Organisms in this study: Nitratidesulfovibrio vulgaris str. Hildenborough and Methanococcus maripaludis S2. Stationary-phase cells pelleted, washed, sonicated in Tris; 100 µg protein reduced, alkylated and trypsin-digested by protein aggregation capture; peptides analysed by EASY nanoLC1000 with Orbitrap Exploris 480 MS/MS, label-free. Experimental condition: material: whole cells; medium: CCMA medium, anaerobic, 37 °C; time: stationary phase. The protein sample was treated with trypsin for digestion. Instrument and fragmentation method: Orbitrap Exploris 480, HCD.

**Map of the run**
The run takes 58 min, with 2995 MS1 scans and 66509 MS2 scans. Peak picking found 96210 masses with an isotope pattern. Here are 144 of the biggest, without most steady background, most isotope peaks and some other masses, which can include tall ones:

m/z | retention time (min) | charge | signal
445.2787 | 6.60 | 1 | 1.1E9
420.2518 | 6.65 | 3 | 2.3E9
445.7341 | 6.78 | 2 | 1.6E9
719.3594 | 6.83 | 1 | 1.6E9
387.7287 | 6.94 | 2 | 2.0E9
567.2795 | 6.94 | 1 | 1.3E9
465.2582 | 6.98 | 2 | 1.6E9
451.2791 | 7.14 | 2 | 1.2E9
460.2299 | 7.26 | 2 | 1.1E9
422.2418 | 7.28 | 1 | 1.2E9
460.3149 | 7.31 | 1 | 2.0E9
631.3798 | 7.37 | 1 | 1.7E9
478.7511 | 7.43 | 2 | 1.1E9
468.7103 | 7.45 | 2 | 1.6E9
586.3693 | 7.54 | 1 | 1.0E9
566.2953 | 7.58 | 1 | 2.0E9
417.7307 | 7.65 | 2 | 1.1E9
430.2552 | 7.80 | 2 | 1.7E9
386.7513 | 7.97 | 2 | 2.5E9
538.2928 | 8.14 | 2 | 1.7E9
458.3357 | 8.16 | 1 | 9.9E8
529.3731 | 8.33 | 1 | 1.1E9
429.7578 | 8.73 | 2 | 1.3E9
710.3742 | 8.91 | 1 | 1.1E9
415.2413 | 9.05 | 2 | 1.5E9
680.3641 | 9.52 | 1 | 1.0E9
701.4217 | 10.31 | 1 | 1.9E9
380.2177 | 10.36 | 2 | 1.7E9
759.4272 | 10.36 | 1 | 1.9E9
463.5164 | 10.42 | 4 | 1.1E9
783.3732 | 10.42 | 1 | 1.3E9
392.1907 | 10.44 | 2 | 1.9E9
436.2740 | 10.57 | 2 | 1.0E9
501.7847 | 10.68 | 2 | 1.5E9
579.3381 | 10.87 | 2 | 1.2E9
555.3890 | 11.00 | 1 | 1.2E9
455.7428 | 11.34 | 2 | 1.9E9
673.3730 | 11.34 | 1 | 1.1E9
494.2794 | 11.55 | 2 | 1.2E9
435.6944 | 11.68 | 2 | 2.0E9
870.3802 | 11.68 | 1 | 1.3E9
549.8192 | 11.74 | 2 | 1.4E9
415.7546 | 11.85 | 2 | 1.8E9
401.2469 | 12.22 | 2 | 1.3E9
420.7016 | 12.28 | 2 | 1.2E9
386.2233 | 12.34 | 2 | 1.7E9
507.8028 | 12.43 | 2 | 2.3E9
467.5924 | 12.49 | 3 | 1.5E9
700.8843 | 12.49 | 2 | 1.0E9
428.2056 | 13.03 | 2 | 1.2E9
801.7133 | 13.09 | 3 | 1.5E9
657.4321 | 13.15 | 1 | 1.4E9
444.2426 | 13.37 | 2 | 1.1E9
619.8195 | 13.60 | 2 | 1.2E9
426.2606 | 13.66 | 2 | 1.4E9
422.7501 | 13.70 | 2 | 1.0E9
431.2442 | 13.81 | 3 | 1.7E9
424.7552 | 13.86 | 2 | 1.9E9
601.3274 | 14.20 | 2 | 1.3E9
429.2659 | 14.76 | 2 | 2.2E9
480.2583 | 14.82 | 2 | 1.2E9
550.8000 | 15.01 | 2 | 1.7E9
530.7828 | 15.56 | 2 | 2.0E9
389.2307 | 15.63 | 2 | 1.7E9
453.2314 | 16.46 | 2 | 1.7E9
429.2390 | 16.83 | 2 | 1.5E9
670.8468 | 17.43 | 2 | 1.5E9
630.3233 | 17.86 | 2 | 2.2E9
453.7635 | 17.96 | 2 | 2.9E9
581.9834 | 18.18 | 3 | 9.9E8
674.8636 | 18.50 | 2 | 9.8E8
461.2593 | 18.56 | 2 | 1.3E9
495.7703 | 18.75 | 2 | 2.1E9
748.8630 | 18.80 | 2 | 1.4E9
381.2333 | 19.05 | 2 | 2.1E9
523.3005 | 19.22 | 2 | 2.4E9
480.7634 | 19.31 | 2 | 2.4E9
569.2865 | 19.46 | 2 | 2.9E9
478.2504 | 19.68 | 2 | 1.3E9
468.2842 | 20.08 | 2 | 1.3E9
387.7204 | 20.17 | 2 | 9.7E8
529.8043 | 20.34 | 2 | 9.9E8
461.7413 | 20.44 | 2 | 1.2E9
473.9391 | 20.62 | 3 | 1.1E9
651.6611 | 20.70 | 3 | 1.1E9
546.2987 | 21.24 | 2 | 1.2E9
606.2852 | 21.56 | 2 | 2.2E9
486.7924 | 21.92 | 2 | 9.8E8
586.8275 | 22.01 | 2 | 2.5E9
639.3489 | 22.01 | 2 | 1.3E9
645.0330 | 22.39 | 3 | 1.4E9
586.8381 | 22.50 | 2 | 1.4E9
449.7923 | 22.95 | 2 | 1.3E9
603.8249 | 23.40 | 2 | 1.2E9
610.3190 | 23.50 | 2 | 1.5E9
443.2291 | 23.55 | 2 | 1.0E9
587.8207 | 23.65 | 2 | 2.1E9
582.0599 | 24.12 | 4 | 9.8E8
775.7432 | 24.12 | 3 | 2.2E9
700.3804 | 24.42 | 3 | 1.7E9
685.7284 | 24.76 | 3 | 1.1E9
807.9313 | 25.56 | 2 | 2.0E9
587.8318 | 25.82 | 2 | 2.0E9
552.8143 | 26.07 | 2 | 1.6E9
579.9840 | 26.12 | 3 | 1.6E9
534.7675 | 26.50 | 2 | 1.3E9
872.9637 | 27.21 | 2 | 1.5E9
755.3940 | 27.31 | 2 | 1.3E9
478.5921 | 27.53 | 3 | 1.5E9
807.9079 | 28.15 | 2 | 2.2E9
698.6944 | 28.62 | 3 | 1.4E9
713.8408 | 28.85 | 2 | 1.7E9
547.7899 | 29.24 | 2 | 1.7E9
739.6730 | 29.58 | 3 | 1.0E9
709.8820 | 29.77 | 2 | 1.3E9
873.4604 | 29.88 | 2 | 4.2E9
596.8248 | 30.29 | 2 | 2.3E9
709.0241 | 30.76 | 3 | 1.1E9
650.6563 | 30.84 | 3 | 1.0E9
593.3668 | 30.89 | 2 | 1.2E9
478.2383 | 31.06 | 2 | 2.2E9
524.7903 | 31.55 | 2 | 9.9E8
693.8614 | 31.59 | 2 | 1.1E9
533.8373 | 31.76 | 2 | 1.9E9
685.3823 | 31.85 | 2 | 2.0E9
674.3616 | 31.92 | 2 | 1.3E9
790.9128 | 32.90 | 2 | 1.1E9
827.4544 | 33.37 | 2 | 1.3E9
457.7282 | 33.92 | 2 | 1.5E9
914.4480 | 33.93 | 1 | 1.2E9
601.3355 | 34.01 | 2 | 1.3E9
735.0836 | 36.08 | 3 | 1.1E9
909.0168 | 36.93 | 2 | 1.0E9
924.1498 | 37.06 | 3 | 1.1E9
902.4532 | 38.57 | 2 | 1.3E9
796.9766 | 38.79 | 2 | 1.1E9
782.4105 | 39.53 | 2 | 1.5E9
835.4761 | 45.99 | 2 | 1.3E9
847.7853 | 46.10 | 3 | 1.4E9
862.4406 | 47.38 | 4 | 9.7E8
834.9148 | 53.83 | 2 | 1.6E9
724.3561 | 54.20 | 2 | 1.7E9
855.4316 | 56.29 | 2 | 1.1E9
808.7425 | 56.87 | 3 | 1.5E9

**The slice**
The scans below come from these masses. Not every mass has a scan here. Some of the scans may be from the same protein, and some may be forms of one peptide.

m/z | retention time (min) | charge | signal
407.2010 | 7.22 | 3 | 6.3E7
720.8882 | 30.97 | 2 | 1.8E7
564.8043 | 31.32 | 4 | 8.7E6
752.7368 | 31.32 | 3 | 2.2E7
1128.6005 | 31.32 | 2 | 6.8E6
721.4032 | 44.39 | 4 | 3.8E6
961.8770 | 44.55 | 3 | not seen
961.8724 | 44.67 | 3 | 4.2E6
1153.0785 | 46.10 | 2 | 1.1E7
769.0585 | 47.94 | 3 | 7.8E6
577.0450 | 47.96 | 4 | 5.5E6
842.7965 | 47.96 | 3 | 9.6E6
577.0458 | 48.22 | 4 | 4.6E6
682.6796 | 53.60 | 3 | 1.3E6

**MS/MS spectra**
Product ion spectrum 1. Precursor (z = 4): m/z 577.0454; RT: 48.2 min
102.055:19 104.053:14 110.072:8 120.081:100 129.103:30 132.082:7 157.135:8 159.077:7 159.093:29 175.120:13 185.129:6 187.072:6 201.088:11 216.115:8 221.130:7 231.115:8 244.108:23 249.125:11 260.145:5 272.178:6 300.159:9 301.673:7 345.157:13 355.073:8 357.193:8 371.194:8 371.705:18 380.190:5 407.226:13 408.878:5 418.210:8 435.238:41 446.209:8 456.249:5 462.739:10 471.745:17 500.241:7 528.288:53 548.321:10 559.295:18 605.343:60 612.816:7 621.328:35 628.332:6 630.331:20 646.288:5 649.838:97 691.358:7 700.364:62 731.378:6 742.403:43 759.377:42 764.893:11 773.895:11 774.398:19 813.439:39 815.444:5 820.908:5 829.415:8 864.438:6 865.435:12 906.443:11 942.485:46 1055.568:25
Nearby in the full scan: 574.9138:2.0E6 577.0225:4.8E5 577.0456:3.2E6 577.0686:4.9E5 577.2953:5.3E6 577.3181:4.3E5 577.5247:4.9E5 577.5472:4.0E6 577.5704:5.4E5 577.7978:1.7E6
Candidates:
* MKDALAEFTGWLEAHGLPYR, almost certain
From: Anaerobic glycerol-3-phosphate dehydrogenase, B subunit, putative (DVU_1939, Q72AQ3, Nitratidesulfovibrio vulgaris)
Labelled peaks:
102.055 19 E immonium
104.053 14 M immonium
110.072 8 H immonium
120.081 100 F immonium
129.103 30 none
132.082 7 none
157.135 8 int AL-CO
159.077 7 int TG
159.093 29 W immonium
175.120 13 y(1)
185.129 6 int AL
187.072 6 int DA
201.088 11 int AE
216.115 8 int GW-CO
221.130 7 int FT-CO
231.115 8 int FT-H2O
244.108 23 int GW
249.125 11 int FT
260.145 5 b(2)
272.178 6 none
300.159 9 int DAL
301.673 7 none
345.157 13 int TGW
355.073 8 none
357.193 8 int GWL
371.194 8 int DALA
371.705 18 y(6)^2
380.190 5 b(7)^2
407.226 13 y(7)^2
408.878 5 none
418.210 8 y(3)-NH3
435.238 41 y(3)
446.209 8 b(4)
456.249 5 none
462.739 10 y(8)-H2O^2
471.745 17 y(8)^2
500.241 7 none
528.288 53 y(9)^2
548.321 10 y(4)
559.295 18 b(5)
605.343 60 y(5)
612.816 7 y(10)-NH3^2
621.328 35 y(10)^2
628.332 6 none
630.331 20 b(6)
646.288 5 none
649.838 97 y(11)^2
691.358 7 y(12)-H2O^2
700.364 62 y(12)^2
731.378 6 a(7)
742.403 43 y(6)
759.377 42 b(7)
764.893 11 y(13)-H2O^2
773.895 11 y(13)^2
774.398 19 y(13)^2 isotope
813.439 39 y(7)
815.444 5 none
820.908 5 none
829.415 8 y(14)-H2O^2
864.438 6 none
865.435 12 none
906.443 11 b(8)
942.485 46 y(8)
1055.568 25 y(9)

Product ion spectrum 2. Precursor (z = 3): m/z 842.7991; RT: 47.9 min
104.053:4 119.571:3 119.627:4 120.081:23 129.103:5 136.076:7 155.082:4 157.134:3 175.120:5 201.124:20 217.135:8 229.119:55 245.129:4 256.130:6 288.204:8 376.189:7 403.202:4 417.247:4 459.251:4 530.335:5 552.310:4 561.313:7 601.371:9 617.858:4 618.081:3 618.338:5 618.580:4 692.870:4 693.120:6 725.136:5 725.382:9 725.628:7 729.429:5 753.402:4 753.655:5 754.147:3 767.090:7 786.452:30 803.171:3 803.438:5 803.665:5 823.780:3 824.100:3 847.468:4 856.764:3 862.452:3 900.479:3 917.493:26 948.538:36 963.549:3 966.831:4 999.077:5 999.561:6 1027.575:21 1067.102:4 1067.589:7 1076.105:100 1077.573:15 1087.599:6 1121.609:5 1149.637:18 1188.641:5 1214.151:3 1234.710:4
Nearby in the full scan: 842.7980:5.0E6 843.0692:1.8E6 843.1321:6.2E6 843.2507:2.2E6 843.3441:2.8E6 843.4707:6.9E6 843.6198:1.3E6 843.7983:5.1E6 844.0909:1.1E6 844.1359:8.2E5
Candidates:
* VEFPGTPMRPLLTGIMGQALELR, almost certain
From: Anaerobic glycerol-3-phosphate dehydrogenase, B subunit, putative (DVU_1939, Q72AQ3, Nitratidesulfovibrio vulgaris)
Labelled peaks:
104.053 4 M immonium
119.571 3 none
119.627 4 none
120.081 23 F immonium
129.103 5 none
136.076 7 none
155.082 4 int PG
157.134 3 none
175.120 5 y(1)
201.124 20 a(2)
217.135 8 int FP-CO
229.119 55 b(2)
245.129 4 int FP
256.130 6 int PGT
288.204 8 y(2)
376.189 7 b(3)
403.202 4 int FPGT
417.247 4 y(3)
459.251 4 y(8)^2
530.335 5 y(4)
552.310 4 none
561.313 7 none
601.371 9 y(5)
617.858 4 none
618.081 3 none
618.338 5 none
618.580 4 none
692.870 4 none
693.120 6 none
725.136 5 none
725.382 9 none
725.628 7 none
729.429 5 y(6)
753.402 4 none
753.655 5 none
754.147 3 none
767.090 7 none
786.452 30 y(7)
803.171 3 none
803.438 5 none
803.665 5 none
823.780 3 none
824.100 3 none
847.468 4 none
856.764 3 none
862.452 3 b(16)-NH3^2
900.479 3 none
917.493 26 y(8)
948.538 36 y(17)^2
963.549 3 none
966.831 4 none
999.077 5 none
999.561 6 none
1027.575 21 y(19)^2
1067.102 4 y(20)-H2O^2
1067.589 7 y(20)-NH3^2
1076.105 100 y(20)^2
1077.573 15 none
1087.599 6 y(10)
1121.609 5 none
1149.637 18 y(21)^2
1188.641 5 y(11)
1214.151 3 y(22)^2
1234.710 4 none

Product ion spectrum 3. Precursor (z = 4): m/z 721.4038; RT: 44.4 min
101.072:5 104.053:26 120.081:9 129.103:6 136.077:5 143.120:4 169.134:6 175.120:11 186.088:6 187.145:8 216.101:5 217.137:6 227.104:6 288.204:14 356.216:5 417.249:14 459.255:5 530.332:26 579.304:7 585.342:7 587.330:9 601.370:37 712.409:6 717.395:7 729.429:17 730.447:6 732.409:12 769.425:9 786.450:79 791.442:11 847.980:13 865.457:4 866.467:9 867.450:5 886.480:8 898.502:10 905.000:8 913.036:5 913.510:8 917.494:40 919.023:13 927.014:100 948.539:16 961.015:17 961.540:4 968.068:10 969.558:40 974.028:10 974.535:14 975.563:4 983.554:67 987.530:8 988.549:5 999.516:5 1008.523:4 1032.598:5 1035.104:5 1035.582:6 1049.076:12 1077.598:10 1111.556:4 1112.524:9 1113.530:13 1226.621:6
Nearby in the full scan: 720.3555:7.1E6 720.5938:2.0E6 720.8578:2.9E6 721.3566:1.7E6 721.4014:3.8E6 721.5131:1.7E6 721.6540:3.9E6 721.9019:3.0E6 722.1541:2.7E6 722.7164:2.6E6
Against scan 2, this peptide measures about 356.21 Da heavier. Shared peaks include scan 2's y(3), y(4), y(5), y(6), y(7), y(8), y(8)^2 and y(17)^2. Moved by the same mass: scan 2's b(2) to 585.342 (b(5) here), b(3) to 732.409 (b(6) here).
Candidates:
* TVRVEFPGTPMRPLLTGIMGQALELR, almost certain
From: Anaerobic glycerol-3-phosphate dehydrogenase, B subunit, putative (DVU_1939, Q72AQ3, Nitratidesulfovibrio vulgaris)
Labelled peaks:
101.072 5 Q immonium
104.053 26 M immonium
120.081 9 F immonium
129.103 6 none
136.077 5 none
143.120 4 none
169.134 6 none
175.120 11 y(1)
186.088 6 int GQ
187.145 8 none
216.101 5 none
217.137 6 none
227.104 6 none
288.204 14 y(2)
356.216 5 y(6)-H2O^2
417.249 14 y(3)
459.255 5 y(8)^2
530.332 26 y(4)
579.304 7 none
585.342 7 b(5)
587.330 9 none
601.370 37 y(5)
712.409 6 y(6)-NH3
717.395 7 none
729.429 17 y(6)
730.447 6 none
732.409 12 b(6)
769.425 9 y(7)-NH3
786.450 79 y(7)
791.442 11 b(14)^2
847.980 13 b(15)^2
865.457 4 none
866.467 9 none
867.450 5 none
886.480 8 b(8)
898.502 10 b(16)^2
905.000 8 none
913.036 5 none
913.510 8 none
917.494 40 y(8)
919.023 13 none
927.014 100 b(17)^2
948.539 16 y(17)^2
961.015 17 none
961.540 4 p^3
968.068 10 none
969.558 40 none
974.028 10 none
974.535 14 none
975.563 4 none
983.554 67 b(18)^2
987.530 8 b(9)
988.549 5 none
999.516 5 none
1008.523 4 none
1032.598 5 none
1035.104 5 none
1035.582 6 none
1049.076 12 b(19)^2
1077.598 10 b(20)^2
1111.556 4 none
1112.524 9 none
1113.530 13 none
1226.621 6 none

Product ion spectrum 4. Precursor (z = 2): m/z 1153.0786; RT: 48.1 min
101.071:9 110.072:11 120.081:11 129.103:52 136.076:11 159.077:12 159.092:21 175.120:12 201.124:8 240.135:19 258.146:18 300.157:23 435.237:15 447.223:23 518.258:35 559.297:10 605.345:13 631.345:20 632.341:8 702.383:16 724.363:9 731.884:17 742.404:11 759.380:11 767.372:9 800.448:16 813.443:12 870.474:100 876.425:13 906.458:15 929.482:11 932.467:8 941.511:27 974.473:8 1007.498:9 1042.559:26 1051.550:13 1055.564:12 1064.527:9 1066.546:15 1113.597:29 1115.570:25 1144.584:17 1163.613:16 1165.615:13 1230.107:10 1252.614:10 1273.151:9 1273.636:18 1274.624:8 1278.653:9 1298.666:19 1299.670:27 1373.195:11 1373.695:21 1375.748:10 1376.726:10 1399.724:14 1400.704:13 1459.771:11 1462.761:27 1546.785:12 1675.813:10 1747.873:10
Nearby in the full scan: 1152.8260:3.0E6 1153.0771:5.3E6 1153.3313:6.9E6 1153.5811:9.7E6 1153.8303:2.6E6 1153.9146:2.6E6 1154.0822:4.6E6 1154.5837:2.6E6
Same neutral mass as scan 1, at another charge and at about the same time. Shared peaks include that scan's b(7), b(8), y(1), y(3), y(5), y(6), y(7) and y(9).
Candidates:
* MKDALAEFTGWLEAHGLPYR, almost certain
From: Anaerobic glycerol-3-phosphate dehydrogenase, B subunit, putative (DVU_1939, Q72AQ3, Nitratidesulfovibrio vulgaris)
Labelled peaks:
101.071 9 none
110.072 11 H immonium
120.081 11 F immonium
129.103 52 none
136.076 11 Y immonium
159.077 12 none
159.092 21 W immonium
175.120 12 y(1)
201.124 8 none
240.135 19 none
258.146 18 none
300.157 23 none
435.237 15 y(3)
447.223 23 none
518.258 35 none
559.297 10 b(5)
605.345 13 y(5)
631.345 20 none
632.341 8 none
702.383 16 none
724.363 9 none
731.884 17 none
742.404 11 y(6)
759.380 11 b(7)
767.372 9 none
800.448 16 none
813.443 12 y(7)
870.474 100 none
876.425 13 none
906.458 15 b(8)
929.482 11 none
932.467 8 none
941.511 27 none
974.473 8 none
1007.498 9 b(9)
1042.559 26 none
1051.550 13 none
1055.564 12 y(9)
1064.527 9 b(10)
1066.546 15 none
1113.597 29 none
1115.570 25 none
1144.584 17 p-NH3^2
1163.613 16 none
1165.615 13 none
1230.107 10 none
1252.614 10 none
1273.151 9 none
1273.636 18 none
1274.624 8 none
1278.653 9 none
1298.666 19 y(11)
1299.670 27 y(11) isotope
1373.195 11 none
1373.695 21 none
1375.748 10 none
1376.726 10 none
1399.724 14 y(12)
1400.704 13 none
1459.771 11 none
1462.761 27 none
1546.785 12 y(13)
1675.813 10 y(14)
1747.873 10 none
Likely also present: DALLKESEQMAYNDAAFVPLHWEPLSWAAR [z=3] - b(3) 300.157, y(7) 800.448, y(9) 1115.570, y(12) 1462.761

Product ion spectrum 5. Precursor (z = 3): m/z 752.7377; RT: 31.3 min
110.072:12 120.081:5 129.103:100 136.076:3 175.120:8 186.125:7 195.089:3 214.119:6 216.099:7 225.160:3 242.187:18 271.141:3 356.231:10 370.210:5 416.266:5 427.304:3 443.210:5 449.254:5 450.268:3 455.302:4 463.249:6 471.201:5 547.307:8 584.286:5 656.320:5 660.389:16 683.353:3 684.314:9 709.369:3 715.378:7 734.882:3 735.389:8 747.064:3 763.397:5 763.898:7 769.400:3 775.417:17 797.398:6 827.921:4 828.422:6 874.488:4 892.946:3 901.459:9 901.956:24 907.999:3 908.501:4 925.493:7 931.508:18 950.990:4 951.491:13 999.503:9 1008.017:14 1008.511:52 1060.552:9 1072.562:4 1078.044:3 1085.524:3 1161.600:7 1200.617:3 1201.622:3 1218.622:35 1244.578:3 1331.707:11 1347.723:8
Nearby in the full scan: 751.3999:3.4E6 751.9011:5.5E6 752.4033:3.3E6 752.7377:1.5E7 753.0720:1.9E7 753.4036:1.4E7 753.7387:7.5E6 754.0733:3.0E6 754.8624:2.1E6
Candidates:
* LKNVFEGHIGTEGVDLMLQR, almost certain
From: Anaerobic glycerol-3-phosphate dehydrogenase, B subunit, putative (DVU_1939, Q72AQ3, Nitratidesulfovibrio vulgaris)
Labelled peaks:
110.072 12 H immonium
120.081 5 F immonium
129.103 100 none
136.076 3 none
175.120 8 y(1)
186.125 7 int NV-CO
195.089 3 int GH
214.119 6 int NV
216.099 7 none
225.160 3 b(2)-NH3
242.187 18 b(2)
271.141 3 none
356.231 10 b(3)
370.210 5 none
416.266 5 y(3)
427.304 3 a(4)
443.210 5 none
449.254 5 none
450.268 3 none
455.302 4 b(4)
463.249 6 b(8)^2
471.201 5 int FEGH
547.307 8 y(4)
584.286 5 none
656.320 5 none
660.389 16 y(5)
683.353 3 b(13)-NH3^2
684.314 9 none
709.369 3 none
715.378 7 none
734.882 3 y(13)^2
735.389 8 none
747.064 3 p-NH3^3
763.397 5 y(14)^2
763.898 7 y(14)^2 isotope
769.400 3 none
775.417 17 y(6)
797.398 6 none
827.921 4 y(15)^2
828.422 6 y(15)^2 isotope
874.488 4 y(7)
892.946 3 y(16)-NH3^2
901.459 9 y(16)^2
901.956 24 none
907.999 3 none
908.501 4 none
925.493 7 b(8)
931.508 18 y(8)
950.990 4 y(17)^2
951.491 13 none
999.503 9 y(18)-NH3^2
1008.017 14 y(18)^2
1008.511 52 none
1060.552 9 y(9)
1072.562 4 none
1078.044 3 none
1085.524 3 none
1161.600 7 y(10)
1200.617 3 y(11)-H2O
1201.622 3 y(11)-H2O isotope
1218.622 35 y(11)
1244.578 3 none
1331.707 11 y(12)
1347.723 8 none

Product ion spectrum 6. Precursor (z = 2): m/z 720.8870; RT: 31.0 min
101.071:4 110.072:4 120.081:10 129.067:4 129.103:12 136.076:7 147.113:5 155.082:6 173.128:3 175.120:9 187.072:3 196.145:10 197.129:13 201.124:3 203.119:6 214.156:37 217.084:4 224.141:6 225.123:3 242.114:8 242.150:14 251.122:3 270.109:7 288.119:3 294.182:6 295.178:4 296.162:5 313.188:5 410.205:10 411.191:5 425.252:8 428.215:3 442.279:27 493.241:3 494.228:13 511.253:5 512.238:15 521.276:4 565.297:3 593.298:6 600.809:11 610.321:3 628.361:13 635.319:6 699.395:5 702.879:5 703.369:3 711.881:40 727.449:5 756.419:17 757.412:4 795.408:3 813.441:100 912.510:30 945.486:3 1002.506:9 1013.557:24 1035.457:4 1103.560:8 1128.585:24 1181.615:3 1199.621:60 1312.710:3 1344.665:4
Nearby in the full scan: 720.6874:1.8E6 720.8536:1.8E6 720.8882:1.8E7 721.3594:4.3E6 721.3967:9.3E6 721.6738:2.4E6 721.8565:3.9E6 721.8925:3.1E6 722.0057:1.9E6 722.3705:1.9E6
Candidates:
* QIADTVGGAWPGLR, almost certain
From: Anaerobic glycerol-3-phosphate dehydrogenase, B subunit, putative (DVU_1939, Q72AQ3, Nitratidesulfovibrio vulgaris)
Labelled peaks:
101.071 4 a(1)
110.072 4 none
120.081 10 none
129.067 4 int GA
129.103 12 none
136.076 7 none
147.113 5 none
155.082 6 int PG
173.128 3 int TV-CO
175.120 9 y(1)
187.072 3 int AD
196.145 10 none
197.129 13 none
201.124 3 int TV
203.119 6 none
214.156 37 a(2)
217.084 4 int DT
224.141 6 b(2)-H2O
225.123 3 b(2)-NH3
242.114 8 none
242.150 14 b(2)
251.122 3 none
270.109 7 int ADT-H2O
288.119 3 int ADT
294.182 6 none
295.178 4 b(3)-H2O
296.162 5 b(3)-NH3
313.188 5 b(3)
410.205 10 b(4)-H2O
411.191 5 b(4)-NH3
425.252 8 y(4)-NH3
428.215 3 b(4)
442.279 27 y(4)
493.241 3 none
494.228 13 none
511.253 5 b(5)-H2O
512.238 15 b(5)-NH3
521.276 4 none
565.297 3 none
593.298 6 none
600.809 11 none
610.321 3 b(6)-H2O
628.361 13 y(5)
635.319 6 none
699.395 5 y(6)
702.879 5 none
703.369 3 none
711.881 40 p-H2O^2
727.449 5 none
756.419 17 y(7)
757.412 4 none
795.408 3 b(9)-H2O
813.441 100 y(8)
912.510 30 y(9)
945.486 3 none
1002.506 9 none
1013.557 24 y(10)
1035.457 4 none
1103.560 8 none
1128.585 24 y(11)
1181.615 3 y(12)-H2O
1199.621 60 y(12)
1312.710 3 y(13)
1344.665 4 none

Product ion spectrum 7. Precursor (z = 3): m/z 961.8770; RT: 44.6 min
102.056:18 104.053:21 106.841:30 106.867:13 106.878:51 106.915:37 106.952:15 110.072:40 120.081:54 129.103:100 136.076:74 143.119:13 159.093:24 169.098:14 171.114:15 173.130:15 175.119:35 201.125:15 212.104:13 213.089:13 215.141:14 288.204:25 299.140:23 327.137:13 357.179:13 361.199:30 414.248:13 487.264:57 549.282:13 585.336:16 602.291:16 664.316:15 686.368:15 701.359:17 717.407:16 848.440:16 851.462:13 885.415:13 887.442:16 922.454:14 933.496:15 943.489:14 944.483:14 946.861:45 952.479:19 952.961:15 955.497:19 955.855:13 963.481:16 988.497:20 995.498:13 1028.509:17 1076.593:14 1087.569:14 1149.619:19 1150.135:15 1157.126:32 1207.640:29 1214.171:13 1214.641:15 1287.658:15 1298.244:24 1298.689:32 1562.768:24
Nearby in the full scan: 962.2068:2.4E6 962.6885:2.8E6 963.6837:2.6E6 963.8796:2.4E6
Candidates:
* TVRVEFPGTPMRPLLTGIMGQALELR as its M+1 isotope, about even
* TVRVEFPGTPMRPLLTGIMGQ(deam)ALELR, less likely
From: Anaerobic glycerol-3-phosphate dehydrogenase, B subunit, putative (DVU_1939, Q72AQ3, Nitratidesulfovibrio vulgaris), if the peptide is right
Labelled peaks, assuming the first:
102.056 18 E immonium
104.053 21 M immonium
106.841 30 none
106.867 13 none
106.878 51 none
106.915 37 none
106.952 15 none
110.072 40 none
120.081 54 F immonium
129.103 100 none
136.076 74 none
143.119 13 none
159.093 24 none
169.098 14 none
171.114 15 none
173.130 15 a(2)
175.119 35 y(1)
201.125 15 b(2)
212.104 13 none
213.089 13 none
215.141 14 none
288.204 25 y(2)
299.140 23 none
327.137 13 none
357.179 13 none
361.199 30 none
414.248 13 none
487.264 57 none
549.282 13 none
585.336 16 b(5)
602.291 16 none
664.316 15 none
686.368 15 b(12)^2
701.359 17 none
717.407 16 none
848.440 16 none
851.462 13 none
885.415 13 none
887.442 16 none
922.454 14 none
933.496 15 none
943.489 14 none
944.483 14 none
946.861 45 none
952.479 19 none
952.961 15 none
955.497 19 none
955.855 13 p-NH3^3
963.481 16 none
988.497 20 none
995.498 13 none
1028.509 17 none
1076.593 14 none
1087.569 14 none
1149.619 19 y(21)^2
1150.135 15 none
1157.126 32 none
1207.640 29 none
1214.171 13 y(22)^2
1214.641 15 none
1287.658 15 none
1298.244 24 none
1298.689 32 none
1562.768 24 none

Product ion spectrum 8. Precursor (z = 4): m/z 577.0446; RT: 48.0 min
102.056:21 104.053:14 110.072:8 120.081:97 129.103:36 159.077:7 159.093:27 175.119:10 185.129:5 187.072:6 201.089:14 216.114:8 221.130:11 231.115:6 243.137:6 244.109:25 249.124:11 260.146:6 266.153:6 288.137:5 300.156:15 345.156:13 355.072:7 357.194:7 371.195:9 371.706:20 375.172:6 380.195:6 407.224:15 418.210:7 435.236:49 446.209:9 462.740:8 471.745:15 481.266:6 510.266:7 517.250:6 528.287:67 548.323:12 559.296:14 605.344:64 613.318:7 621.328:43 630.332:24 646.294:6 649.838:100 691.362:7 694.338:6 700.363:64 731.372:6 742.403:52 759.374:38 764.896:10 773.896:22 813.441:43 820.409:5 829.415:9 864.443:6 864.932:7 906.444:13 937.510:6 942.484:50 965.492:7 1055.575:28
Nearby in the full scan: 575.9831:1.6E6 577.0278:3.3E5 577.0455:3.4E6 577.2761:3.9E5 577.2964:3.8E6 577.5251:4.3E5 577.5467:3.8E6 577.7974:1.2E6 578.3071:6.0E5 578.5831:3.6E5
The same precursor as scan 1 and at about the same time. Shared peaks include scan 1's y(8), y(8)^2, y(9), y(9)^2, y(10)^2, y(11)^2, y(12)^2 and y(13)^2.
Candidates:
* MKDALAEFTGWLEAHGLPYR, almost certain
From: Anaerobic glycerol-3-phosphate dehydrogenase, B subunit, putative (DVU_1939, Q72AQ3, Nitratidesulfovibrio vulgaris)
Labelled peaks:
102.056 21 E immonium
104.053 14 M immonium
110.072 8 H immonium
120.081 97 F immonium
129.103 36 none
159.077 7 int TG
159.093 27 W immonium
175.119 10 y(1)
185.129 5 int AL
187.072 6 int DA
201.089 14 int AE
216.114 8 int GW-CO
221.130 11 int FT-CO
231.115 6 int FT-H2O
243.137 6 int LE
244.109 25 int GW
249.124 11 int FT
260.146 6 b(2)
266.153 6 y(4)-NH3^2
288.137 5 none
300.156 15 int DAL
345.156 13 int TGW
355.072 7 none
357.194 7 int GWL
371.195 9 int DALA
371.706 20 y(6)^2
375.172 6 b(3)
380.195 6 b(7)^2
407.224 15 y(7)^2
418.210 7 y(3)-NH3
435.236 49 y(3)
446.209 9 b(4)
462.740 8 y(8)-H2O^2
471.745 15 y(8)^2
481.266 6 none
510.266 7 none
517.250 6 none
528.287 67 y(9)^2
548.323 12 y(4)
559.296 14 b(5)
605.344 64 y(5)
613.318 7 none
621.328 43 y(10)^2
630.332 24 b(6)
646.294 6 none
649.838 100 y(11)^2
691.362 7 y(12)-H2O^2
694.338 6 none
700.363 64 y(12)^2
731.372 6 none
742.403 52 y(6)
759.374 38 b(7)
764.896 10 y(13)-H2O^2
773.896 22 y(13)^2
813.441 43 y(7)
820.409 5 none
829.415 9 y(14)-H2O^2
864.443 6 none
864.932 7 y(15)-H2O^2
906.444 13 b(8)
937.510 6 none
942.484 50 y(8)
965.492 7 none
1055.575 28 y(9)

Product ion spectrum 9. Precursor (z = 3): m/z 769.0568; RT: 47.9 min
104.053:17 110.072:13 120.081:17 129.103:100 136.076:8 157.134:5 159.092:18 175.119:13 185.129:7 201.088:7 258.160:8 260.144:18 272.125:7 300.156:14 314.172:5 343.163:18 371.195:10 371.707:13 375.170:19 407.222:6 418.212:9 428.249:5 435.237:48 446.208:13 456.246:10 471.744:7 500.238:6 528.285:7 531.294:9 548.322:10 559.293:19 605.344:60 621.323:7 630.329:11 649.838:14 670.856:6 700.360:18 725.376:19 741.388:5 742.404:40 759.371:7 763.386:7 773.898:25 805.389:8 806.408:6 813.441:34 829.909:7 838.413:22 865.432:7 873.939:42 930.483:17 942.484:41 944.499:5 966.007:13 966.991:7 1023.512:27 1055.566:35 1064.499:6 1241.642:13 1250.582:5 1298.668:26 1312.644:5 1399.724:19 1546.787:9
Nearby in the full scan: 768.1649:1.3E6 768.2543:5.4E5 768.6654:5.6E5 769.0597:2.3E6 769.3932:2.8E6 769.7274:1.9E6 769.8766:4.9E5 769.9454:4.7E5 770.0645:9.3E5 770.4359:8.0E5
The same neutral mass as scan 8, in a different charge state and at about the same time. Shared peaks include that scan's y(8), y(8)^2, y(9), y(9)^2, y(10)^2, y(11)^2, y(12)^2 and y(13)^2.
Candidates:
* MKDALAEFTGWLEAHGLPYR, almost certain
From: Anaerobic glycerol-3-phosphate dehydrogenase, B subunit, putative (DVU_1939, Q72AQ3, Nitratidesulfovibrio vulgaris)
Labelled peaks:
104.053 17 M immonium
110.072 13 H immonium
120.081 17 F immonium
129.103 100 none
136.076 8 Y immonium
157.134 5 int AL-CO
159.092 18 W immonium
175.119 13 y(1)
185.129 7 int AL
201.088 7 int AE
258.160 8 none
260.144 18 b(2)
272.125 7 none
300.156 14 int DAL
314.172 5 int LAE
343.163 18 none
371.195 10 int DALA
371.707 13 y(6)^2
375.170 19 b(3)
407.222 6 y(7)^2
418.212 9 y(3)-NH3
428.249 5 int KDAL
435.237 48 y(3)
446.208 13 b(4)
456.246 10 none
471.744 7 y(8)^2
500.238 6 none
528.285 7 y(9)^2
531.294 9 y(4)-NH3
548.322 10 y(4)
559.293 19 b(5)
605.344 60 y(5)
621.323 7 y(10)^2
630.329 11 b(6)
649.838 14 y(11)^2
670.856 6 none
700.360 18 y(12)^2
725.376 19 y(6)-NH3
741.388 5 none
742.404 40 y(6)
759.371 7 b(7)
763.386 7 p-NH3^3
773.898 25 y(13)^2
805.389 8 none
806.408 6 none
813.441 34 y(7)
829.909 7 y(14)-NH3^2
838.413 22 y(14)^2
865.432 7 y(15)-NH3^2
873.939 42 y(15)^2
930.483 17 y(16)^2
942.484 41 y(8)
944.499 5 none
966.007 13 y(17)^2
966.991 7 none
1023.512 27 y(18)^2
1055.566 35 y(9)
1064.499 6 b(10)
1241.642 13 y(10)
1250.582 5 b(11)
1298.668 26 y(11)
1312.644 5 none
1399.724 19 y(12)
1546.787 9 y(13)

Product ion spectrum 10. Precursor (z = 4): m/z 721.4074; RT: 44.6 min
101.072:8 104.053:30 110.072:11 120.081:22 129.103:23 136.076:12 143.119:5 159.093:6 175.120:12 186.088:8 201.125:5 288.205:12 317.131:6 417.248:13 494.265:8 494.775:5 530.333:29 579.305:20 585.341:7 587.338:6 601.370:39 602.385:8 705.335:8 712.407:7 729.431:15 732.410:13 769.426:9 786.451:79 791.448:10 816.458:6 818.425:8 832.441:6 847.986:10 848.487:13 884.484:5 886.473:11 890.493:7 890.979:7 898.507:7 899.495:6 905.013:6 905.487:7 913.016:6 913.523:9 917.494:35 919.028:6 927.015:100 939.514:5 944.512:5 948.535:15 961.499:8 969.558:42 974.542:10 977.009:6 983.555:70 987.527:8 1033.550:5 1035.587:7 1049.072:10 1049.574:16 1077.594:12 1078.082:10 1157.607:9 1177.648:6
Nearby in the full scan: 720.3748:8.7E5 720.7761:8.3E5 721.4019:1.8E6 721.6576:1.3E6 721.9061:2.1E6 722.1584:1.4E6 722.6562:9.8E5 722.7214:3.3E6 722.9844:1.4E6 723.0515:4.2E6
Same precursor as scan 3 and at about the same time. Recurring here: scan 3's y(2), y(3), y(4), y(5), y(6), y(7), y(8) and y(17)^2.
Candidates:
* TVRVEFPGTPMRPLLTGIMGQALELR, almost certain
From: Anaerobic glycerol-3-phosphate dehydrogenase, B subunit, putative (DVU_1939, Q72AQ3, Nitratidesulfovibrio vulgaris)
Labelled peaks:
101.072 8 Q immonium
104.053 30 M immonium
110.072 11 none
120.081 22 F immonium
129.103 23 none
136.076 12 none
143.119 5 none
159.093 6 none
175.120 12 y(1)
186.088 8 int GQ
201.125 5 b(2)
288.205 12 y(2)
317.131 6 int MGQ
417.248 13 y(3)
494.265 8 b(9)^2
494.775 5 none
530.333 29 y(4)
579.305 20 none
585.341 7 b(5)
587.338 6 none
601.370 39 y(5)
602.385 8 none
705.335 8 none
712.407 7 y(6)-NH3
729.431 15 y(6)
732.410 13 b(6)
769.426 9 y(7)-NH3
786.451 79 y(7)
791.448 10 b(14)^2
816.458 6 none
818.425 8 none
832.441 6 none
847.986 10 b(15)^2
848.487 13 b(15)^2 isotope
884.484 5 none
886.473 11 b(8)
890.493 7 none
890.979 7 none
898.507 7 b(16)^2
899.495 6 y(8)-H2O
905.013 6 none
905.487 7 none
913.016 6 none
913.523 9 none
917.494 35 y(8)
919.028 6 none
927.015 100 b(17)^2
939.514 5 none
944.512 5 none
948.535 15 y(17)^2
961.499 8 none
969.558 42 none
974.542 10 b(18)-H2O^2
977.009 6 none
983.555 70 b(18)^2
987.527 8 b(9)
1033.550 5 none
1035.587 7 none
1049.072 10 b(19)^2
1049.574 16 b(19)^2 isotope
1077.594 12 b(20)^2
1078.082 10 none
1157.607 9 none
1177.648 6 none

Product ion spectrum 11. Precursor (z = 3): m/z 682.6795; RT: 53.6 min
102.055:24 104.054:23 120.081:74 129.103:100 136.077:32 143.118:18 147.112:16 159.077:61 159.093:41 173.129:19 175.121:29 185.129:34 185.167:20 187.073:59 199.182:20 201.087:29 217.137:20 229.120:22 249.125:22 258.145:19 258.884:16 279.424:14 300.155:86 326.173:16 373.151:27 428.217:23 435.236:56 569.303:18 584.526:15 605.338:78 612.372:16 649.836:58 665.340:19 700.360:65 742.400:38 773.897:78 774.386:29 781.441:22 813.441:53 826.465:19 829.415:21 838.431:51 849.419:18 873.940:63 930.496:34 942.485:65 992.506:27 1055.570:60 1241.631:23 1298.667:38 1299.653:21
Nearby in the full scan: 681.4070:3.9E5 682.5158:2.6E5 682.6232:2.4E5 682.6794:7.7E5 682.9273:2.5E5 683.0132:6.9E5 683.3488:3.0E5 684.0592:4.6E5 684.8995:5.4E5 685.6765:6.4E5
Compared with scan 4, the neutral mass is about 259.13 Da lighter. Recurring here: scan 4's y(1), y(3), y(5), y(6), y(7), y(9) and y(11).
Candidates:
* DALAEFTGWLEAHGLPYR, almost certain
From: Anaerobic glycerol-3-phosphate dehydrogenase, B subunit, putative (DVU_1939, Q72AQ3, Nitratidesulfovibrio vulgaris)
Labelled peaks:
102.055 24 E immonium
104.054 23 none
120.081 74 F immonium
129.103 100 none
136.077 32 Y immonium
143.118 18 none
147.112 16 none
159.077 61 a(2)
159.093 41 W immonium
173.129 19 none
175.121 29 y(1)
185.129 34 int AL
185.167 20 none
187.073 59 b(2)
199.182 20 none
201.087 29 int AE
217.137 20 none
229.120 22 none
249.125 22 int FT
258.145 19 none
258.884 16 none
279.424 14 none
300.155 86 b(3)
326.173 16 none
373.151 27 none
428.217 23 none
435.236 56 y(3)
569.303 18 none
584.526 15 none
605.338 78 y(5)
612.372 16 none
649.836 58 y(11)^2
665.340 19 none
700.360 65 y(12)^2
742.400 38 y(6)
773.897 78 y(13)^2
774.386 29 none
781.441 22 none
813.441 53 y(7)
826.465 19 none
829.415 21 y(14)-H2O^2
838.431 51 y(14)^2
849.419 18 none
873.940 63 y(15)^2
930.496 34 none
942.485 65 y(8)
992.506 27 none
1055.570 60 y(9)
1241.631 23 y(10)
1298.667 38 y(11)
1299.653 21 none

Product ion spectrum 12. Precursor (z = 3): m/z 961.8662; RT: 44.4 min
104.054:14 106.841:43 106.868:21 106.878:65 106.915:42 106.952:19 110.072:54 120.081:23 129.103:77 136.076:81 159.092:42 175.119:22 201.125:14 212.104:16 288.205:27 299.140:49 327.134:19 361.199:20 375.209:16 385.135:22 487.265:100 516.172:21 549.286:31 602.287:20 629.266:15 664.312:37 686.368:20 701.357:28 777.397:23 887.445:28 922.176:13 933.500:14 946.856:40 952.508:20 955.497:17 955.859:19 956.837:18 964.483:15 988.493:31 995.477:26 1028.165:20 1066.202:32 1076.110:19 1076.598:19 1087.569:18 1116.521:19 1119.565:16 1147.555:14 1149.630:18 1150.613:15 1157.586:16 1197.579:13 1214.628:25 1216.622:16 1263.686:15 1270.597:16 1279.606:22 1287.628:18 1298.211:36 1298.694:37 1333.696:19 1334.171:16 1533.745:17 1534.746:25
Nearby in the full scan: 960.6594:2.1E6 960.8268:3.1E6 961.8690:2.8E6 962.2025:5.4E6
Candidates:
* TVRVEFPGTPMRPLLTGIMGQALELR as its M+1 isotope, about even
From: Anaerobic glycerol-3-phosphate dehydrogenase, B subunit, putative (DVU_1939, Q72AQ3, Nitratidesulfovibrio vulgaris), if the peptide is right
Labelled peaks:
104.054 14 M immonium
106.841 43 none
106.868 21 none
106.878 65 none
106.915 42 none
106.952 19 none
110.072 54 none
120.081 23 F immonium
129.103 77 none
136.076 81 none
159.092 42 none
175.119 22 y(1)
201.125 14 b(2)
212.104 16 none
288.205 27 y(2)
299.140 49 none
327.134 19 none
361.199 20 none
375.209 16 none
385.135 22 none
487.265 100 none
516.172 21 none
549.286 31 none
602.287 20 none
629.266 15 none
664.312 37 none
686.368 20 b(12)^2
701.357 28 none
777.397 23 none
887.445 28 none
922.176 13 none
933.500 14 none
946.856 40 none
952.508 20 none
955.497 17 none
955.859 19 p-NH3^3
956.837 18 none
964.483 15 none
988.493 31 none
995.477 26 none
1028.165 20 none
1066.202 32 none
1076.110 19 y(20)^2
1076.598 19 none
1087.569 18 none
1116.521 19 none
1119.565 16 none
1147.555 14 none
1149.630 18 y(21)^2
1150.613 15 none
1157.586 16 none
1197.579 13 none
1214.628 25 none
1216.622 16 none
1263.686 15 y(23)^2
1270.597 16 none
1279.606 22 none
1287.628 18 none
1298.211 36 b(24)^2
1298.694 37 none
1333.696 19 none
1334.171 16 none
1533.745 17 none
1534.746 25 none

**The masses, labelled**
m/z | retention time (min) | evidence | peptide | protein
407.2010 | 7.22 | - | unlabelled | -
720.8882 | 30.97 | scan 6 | QIADTVGGAWPGLR | Anaerobic glycerol-3-phosphate dehydrogenase, B subunit, putative (Q72AQ3)
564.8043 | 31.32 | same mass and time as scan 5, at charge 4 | LKNVFEGHIGTEGVDLMLQR | Anaerobic glycerol-3-phosphate dehydrogenase, B subunit, putative (Q72AQ3)
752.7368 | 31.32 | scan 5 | LKNVFEGHIGTEGVDLMLQR | Anaerobic glycerol-3-phosphate dehydrogenase, B subunit, putative (Q72AQ3)
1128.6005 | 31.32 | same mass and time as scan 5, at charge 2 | LKNVFEGHIGTEGVDLMLQR | Anaerobic glycerol-3-phosphate dehydrogenase, B subunit, putative (Q72AQ3)
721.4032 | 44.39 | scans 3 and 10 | TVRVEFPGTPMRPLLTGIMGQALELR | Anaerobic glycerol-3-phosphate dehydrogenase, B subunit, putative (Q72AQ3)
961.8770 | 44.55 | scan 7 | TVRVEFPGTPMRPLLTGIMGQALELR as its M+1 isotope (only a guess) | Anaerobic glycerol-3-phosphate dehydrogenase, B subunit, putative (Q72AQ3), if the peptide is right
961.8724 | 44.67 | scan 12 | TVRVEFPGTPMRPLLTGIMGQALELR as its M+1 isotope (only a guess) | Anaerobic glycerol-3-phosphate dehydrogenase, B subunit, putative (Q72AQ3), if the peptide is right
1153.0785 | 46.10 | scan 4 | MKDALAEFTGWLEAHGLPYR | Anaerobic glycerol-3-phosphate dehydrogenase, B subunit, putative (Q72AQ3)
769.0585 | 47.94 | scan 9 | MKDALAEFTGWLEAHGLPYR | Anaerobic glycerol-3-phosphate dehydrogenase, B subunit, putative (Q72AQ3)
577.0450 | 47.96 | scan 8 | MKDALAEFTGWLEAHGLPYR | Anaerobic glycerol-3-phosphate dehydrogenase, B subunit, putative (Q72AQ3)
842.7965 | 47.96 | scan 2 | VEFPGTPMRPLLTGIMGQALELR | Anaerobic glycerol-3-phosphate dehydrogenase, B subunit, putative (Q72AQ3)
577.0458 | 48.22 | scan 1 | MKDALAEFTGWLEAHGLPYR | Anaerobic glycerol-3-phosphate dehydrogenase, B subunit, putative (Q72AQ3)
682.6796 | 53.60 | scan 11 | DALAEFTGWLEAHGLPYR | Anaerobic glycerol-3-phosphate dehydrogenase, B subunit, putative (Q72AQ3)

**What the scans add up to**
- Scans 1, 2, 3, 4, 5, 6, 8, 9, 10 and 11: 6 peptides of Anaerobic glycerol-3-phosphate dehydrogenase, B subunit, putative (DVU_1939, Q72AQ3, Nitratidesulfovibrio vulgaris). These scans cover residues 90-109, 163-202 and 263-282 of its 427 residues. Scans 7 and 12 may belong here too.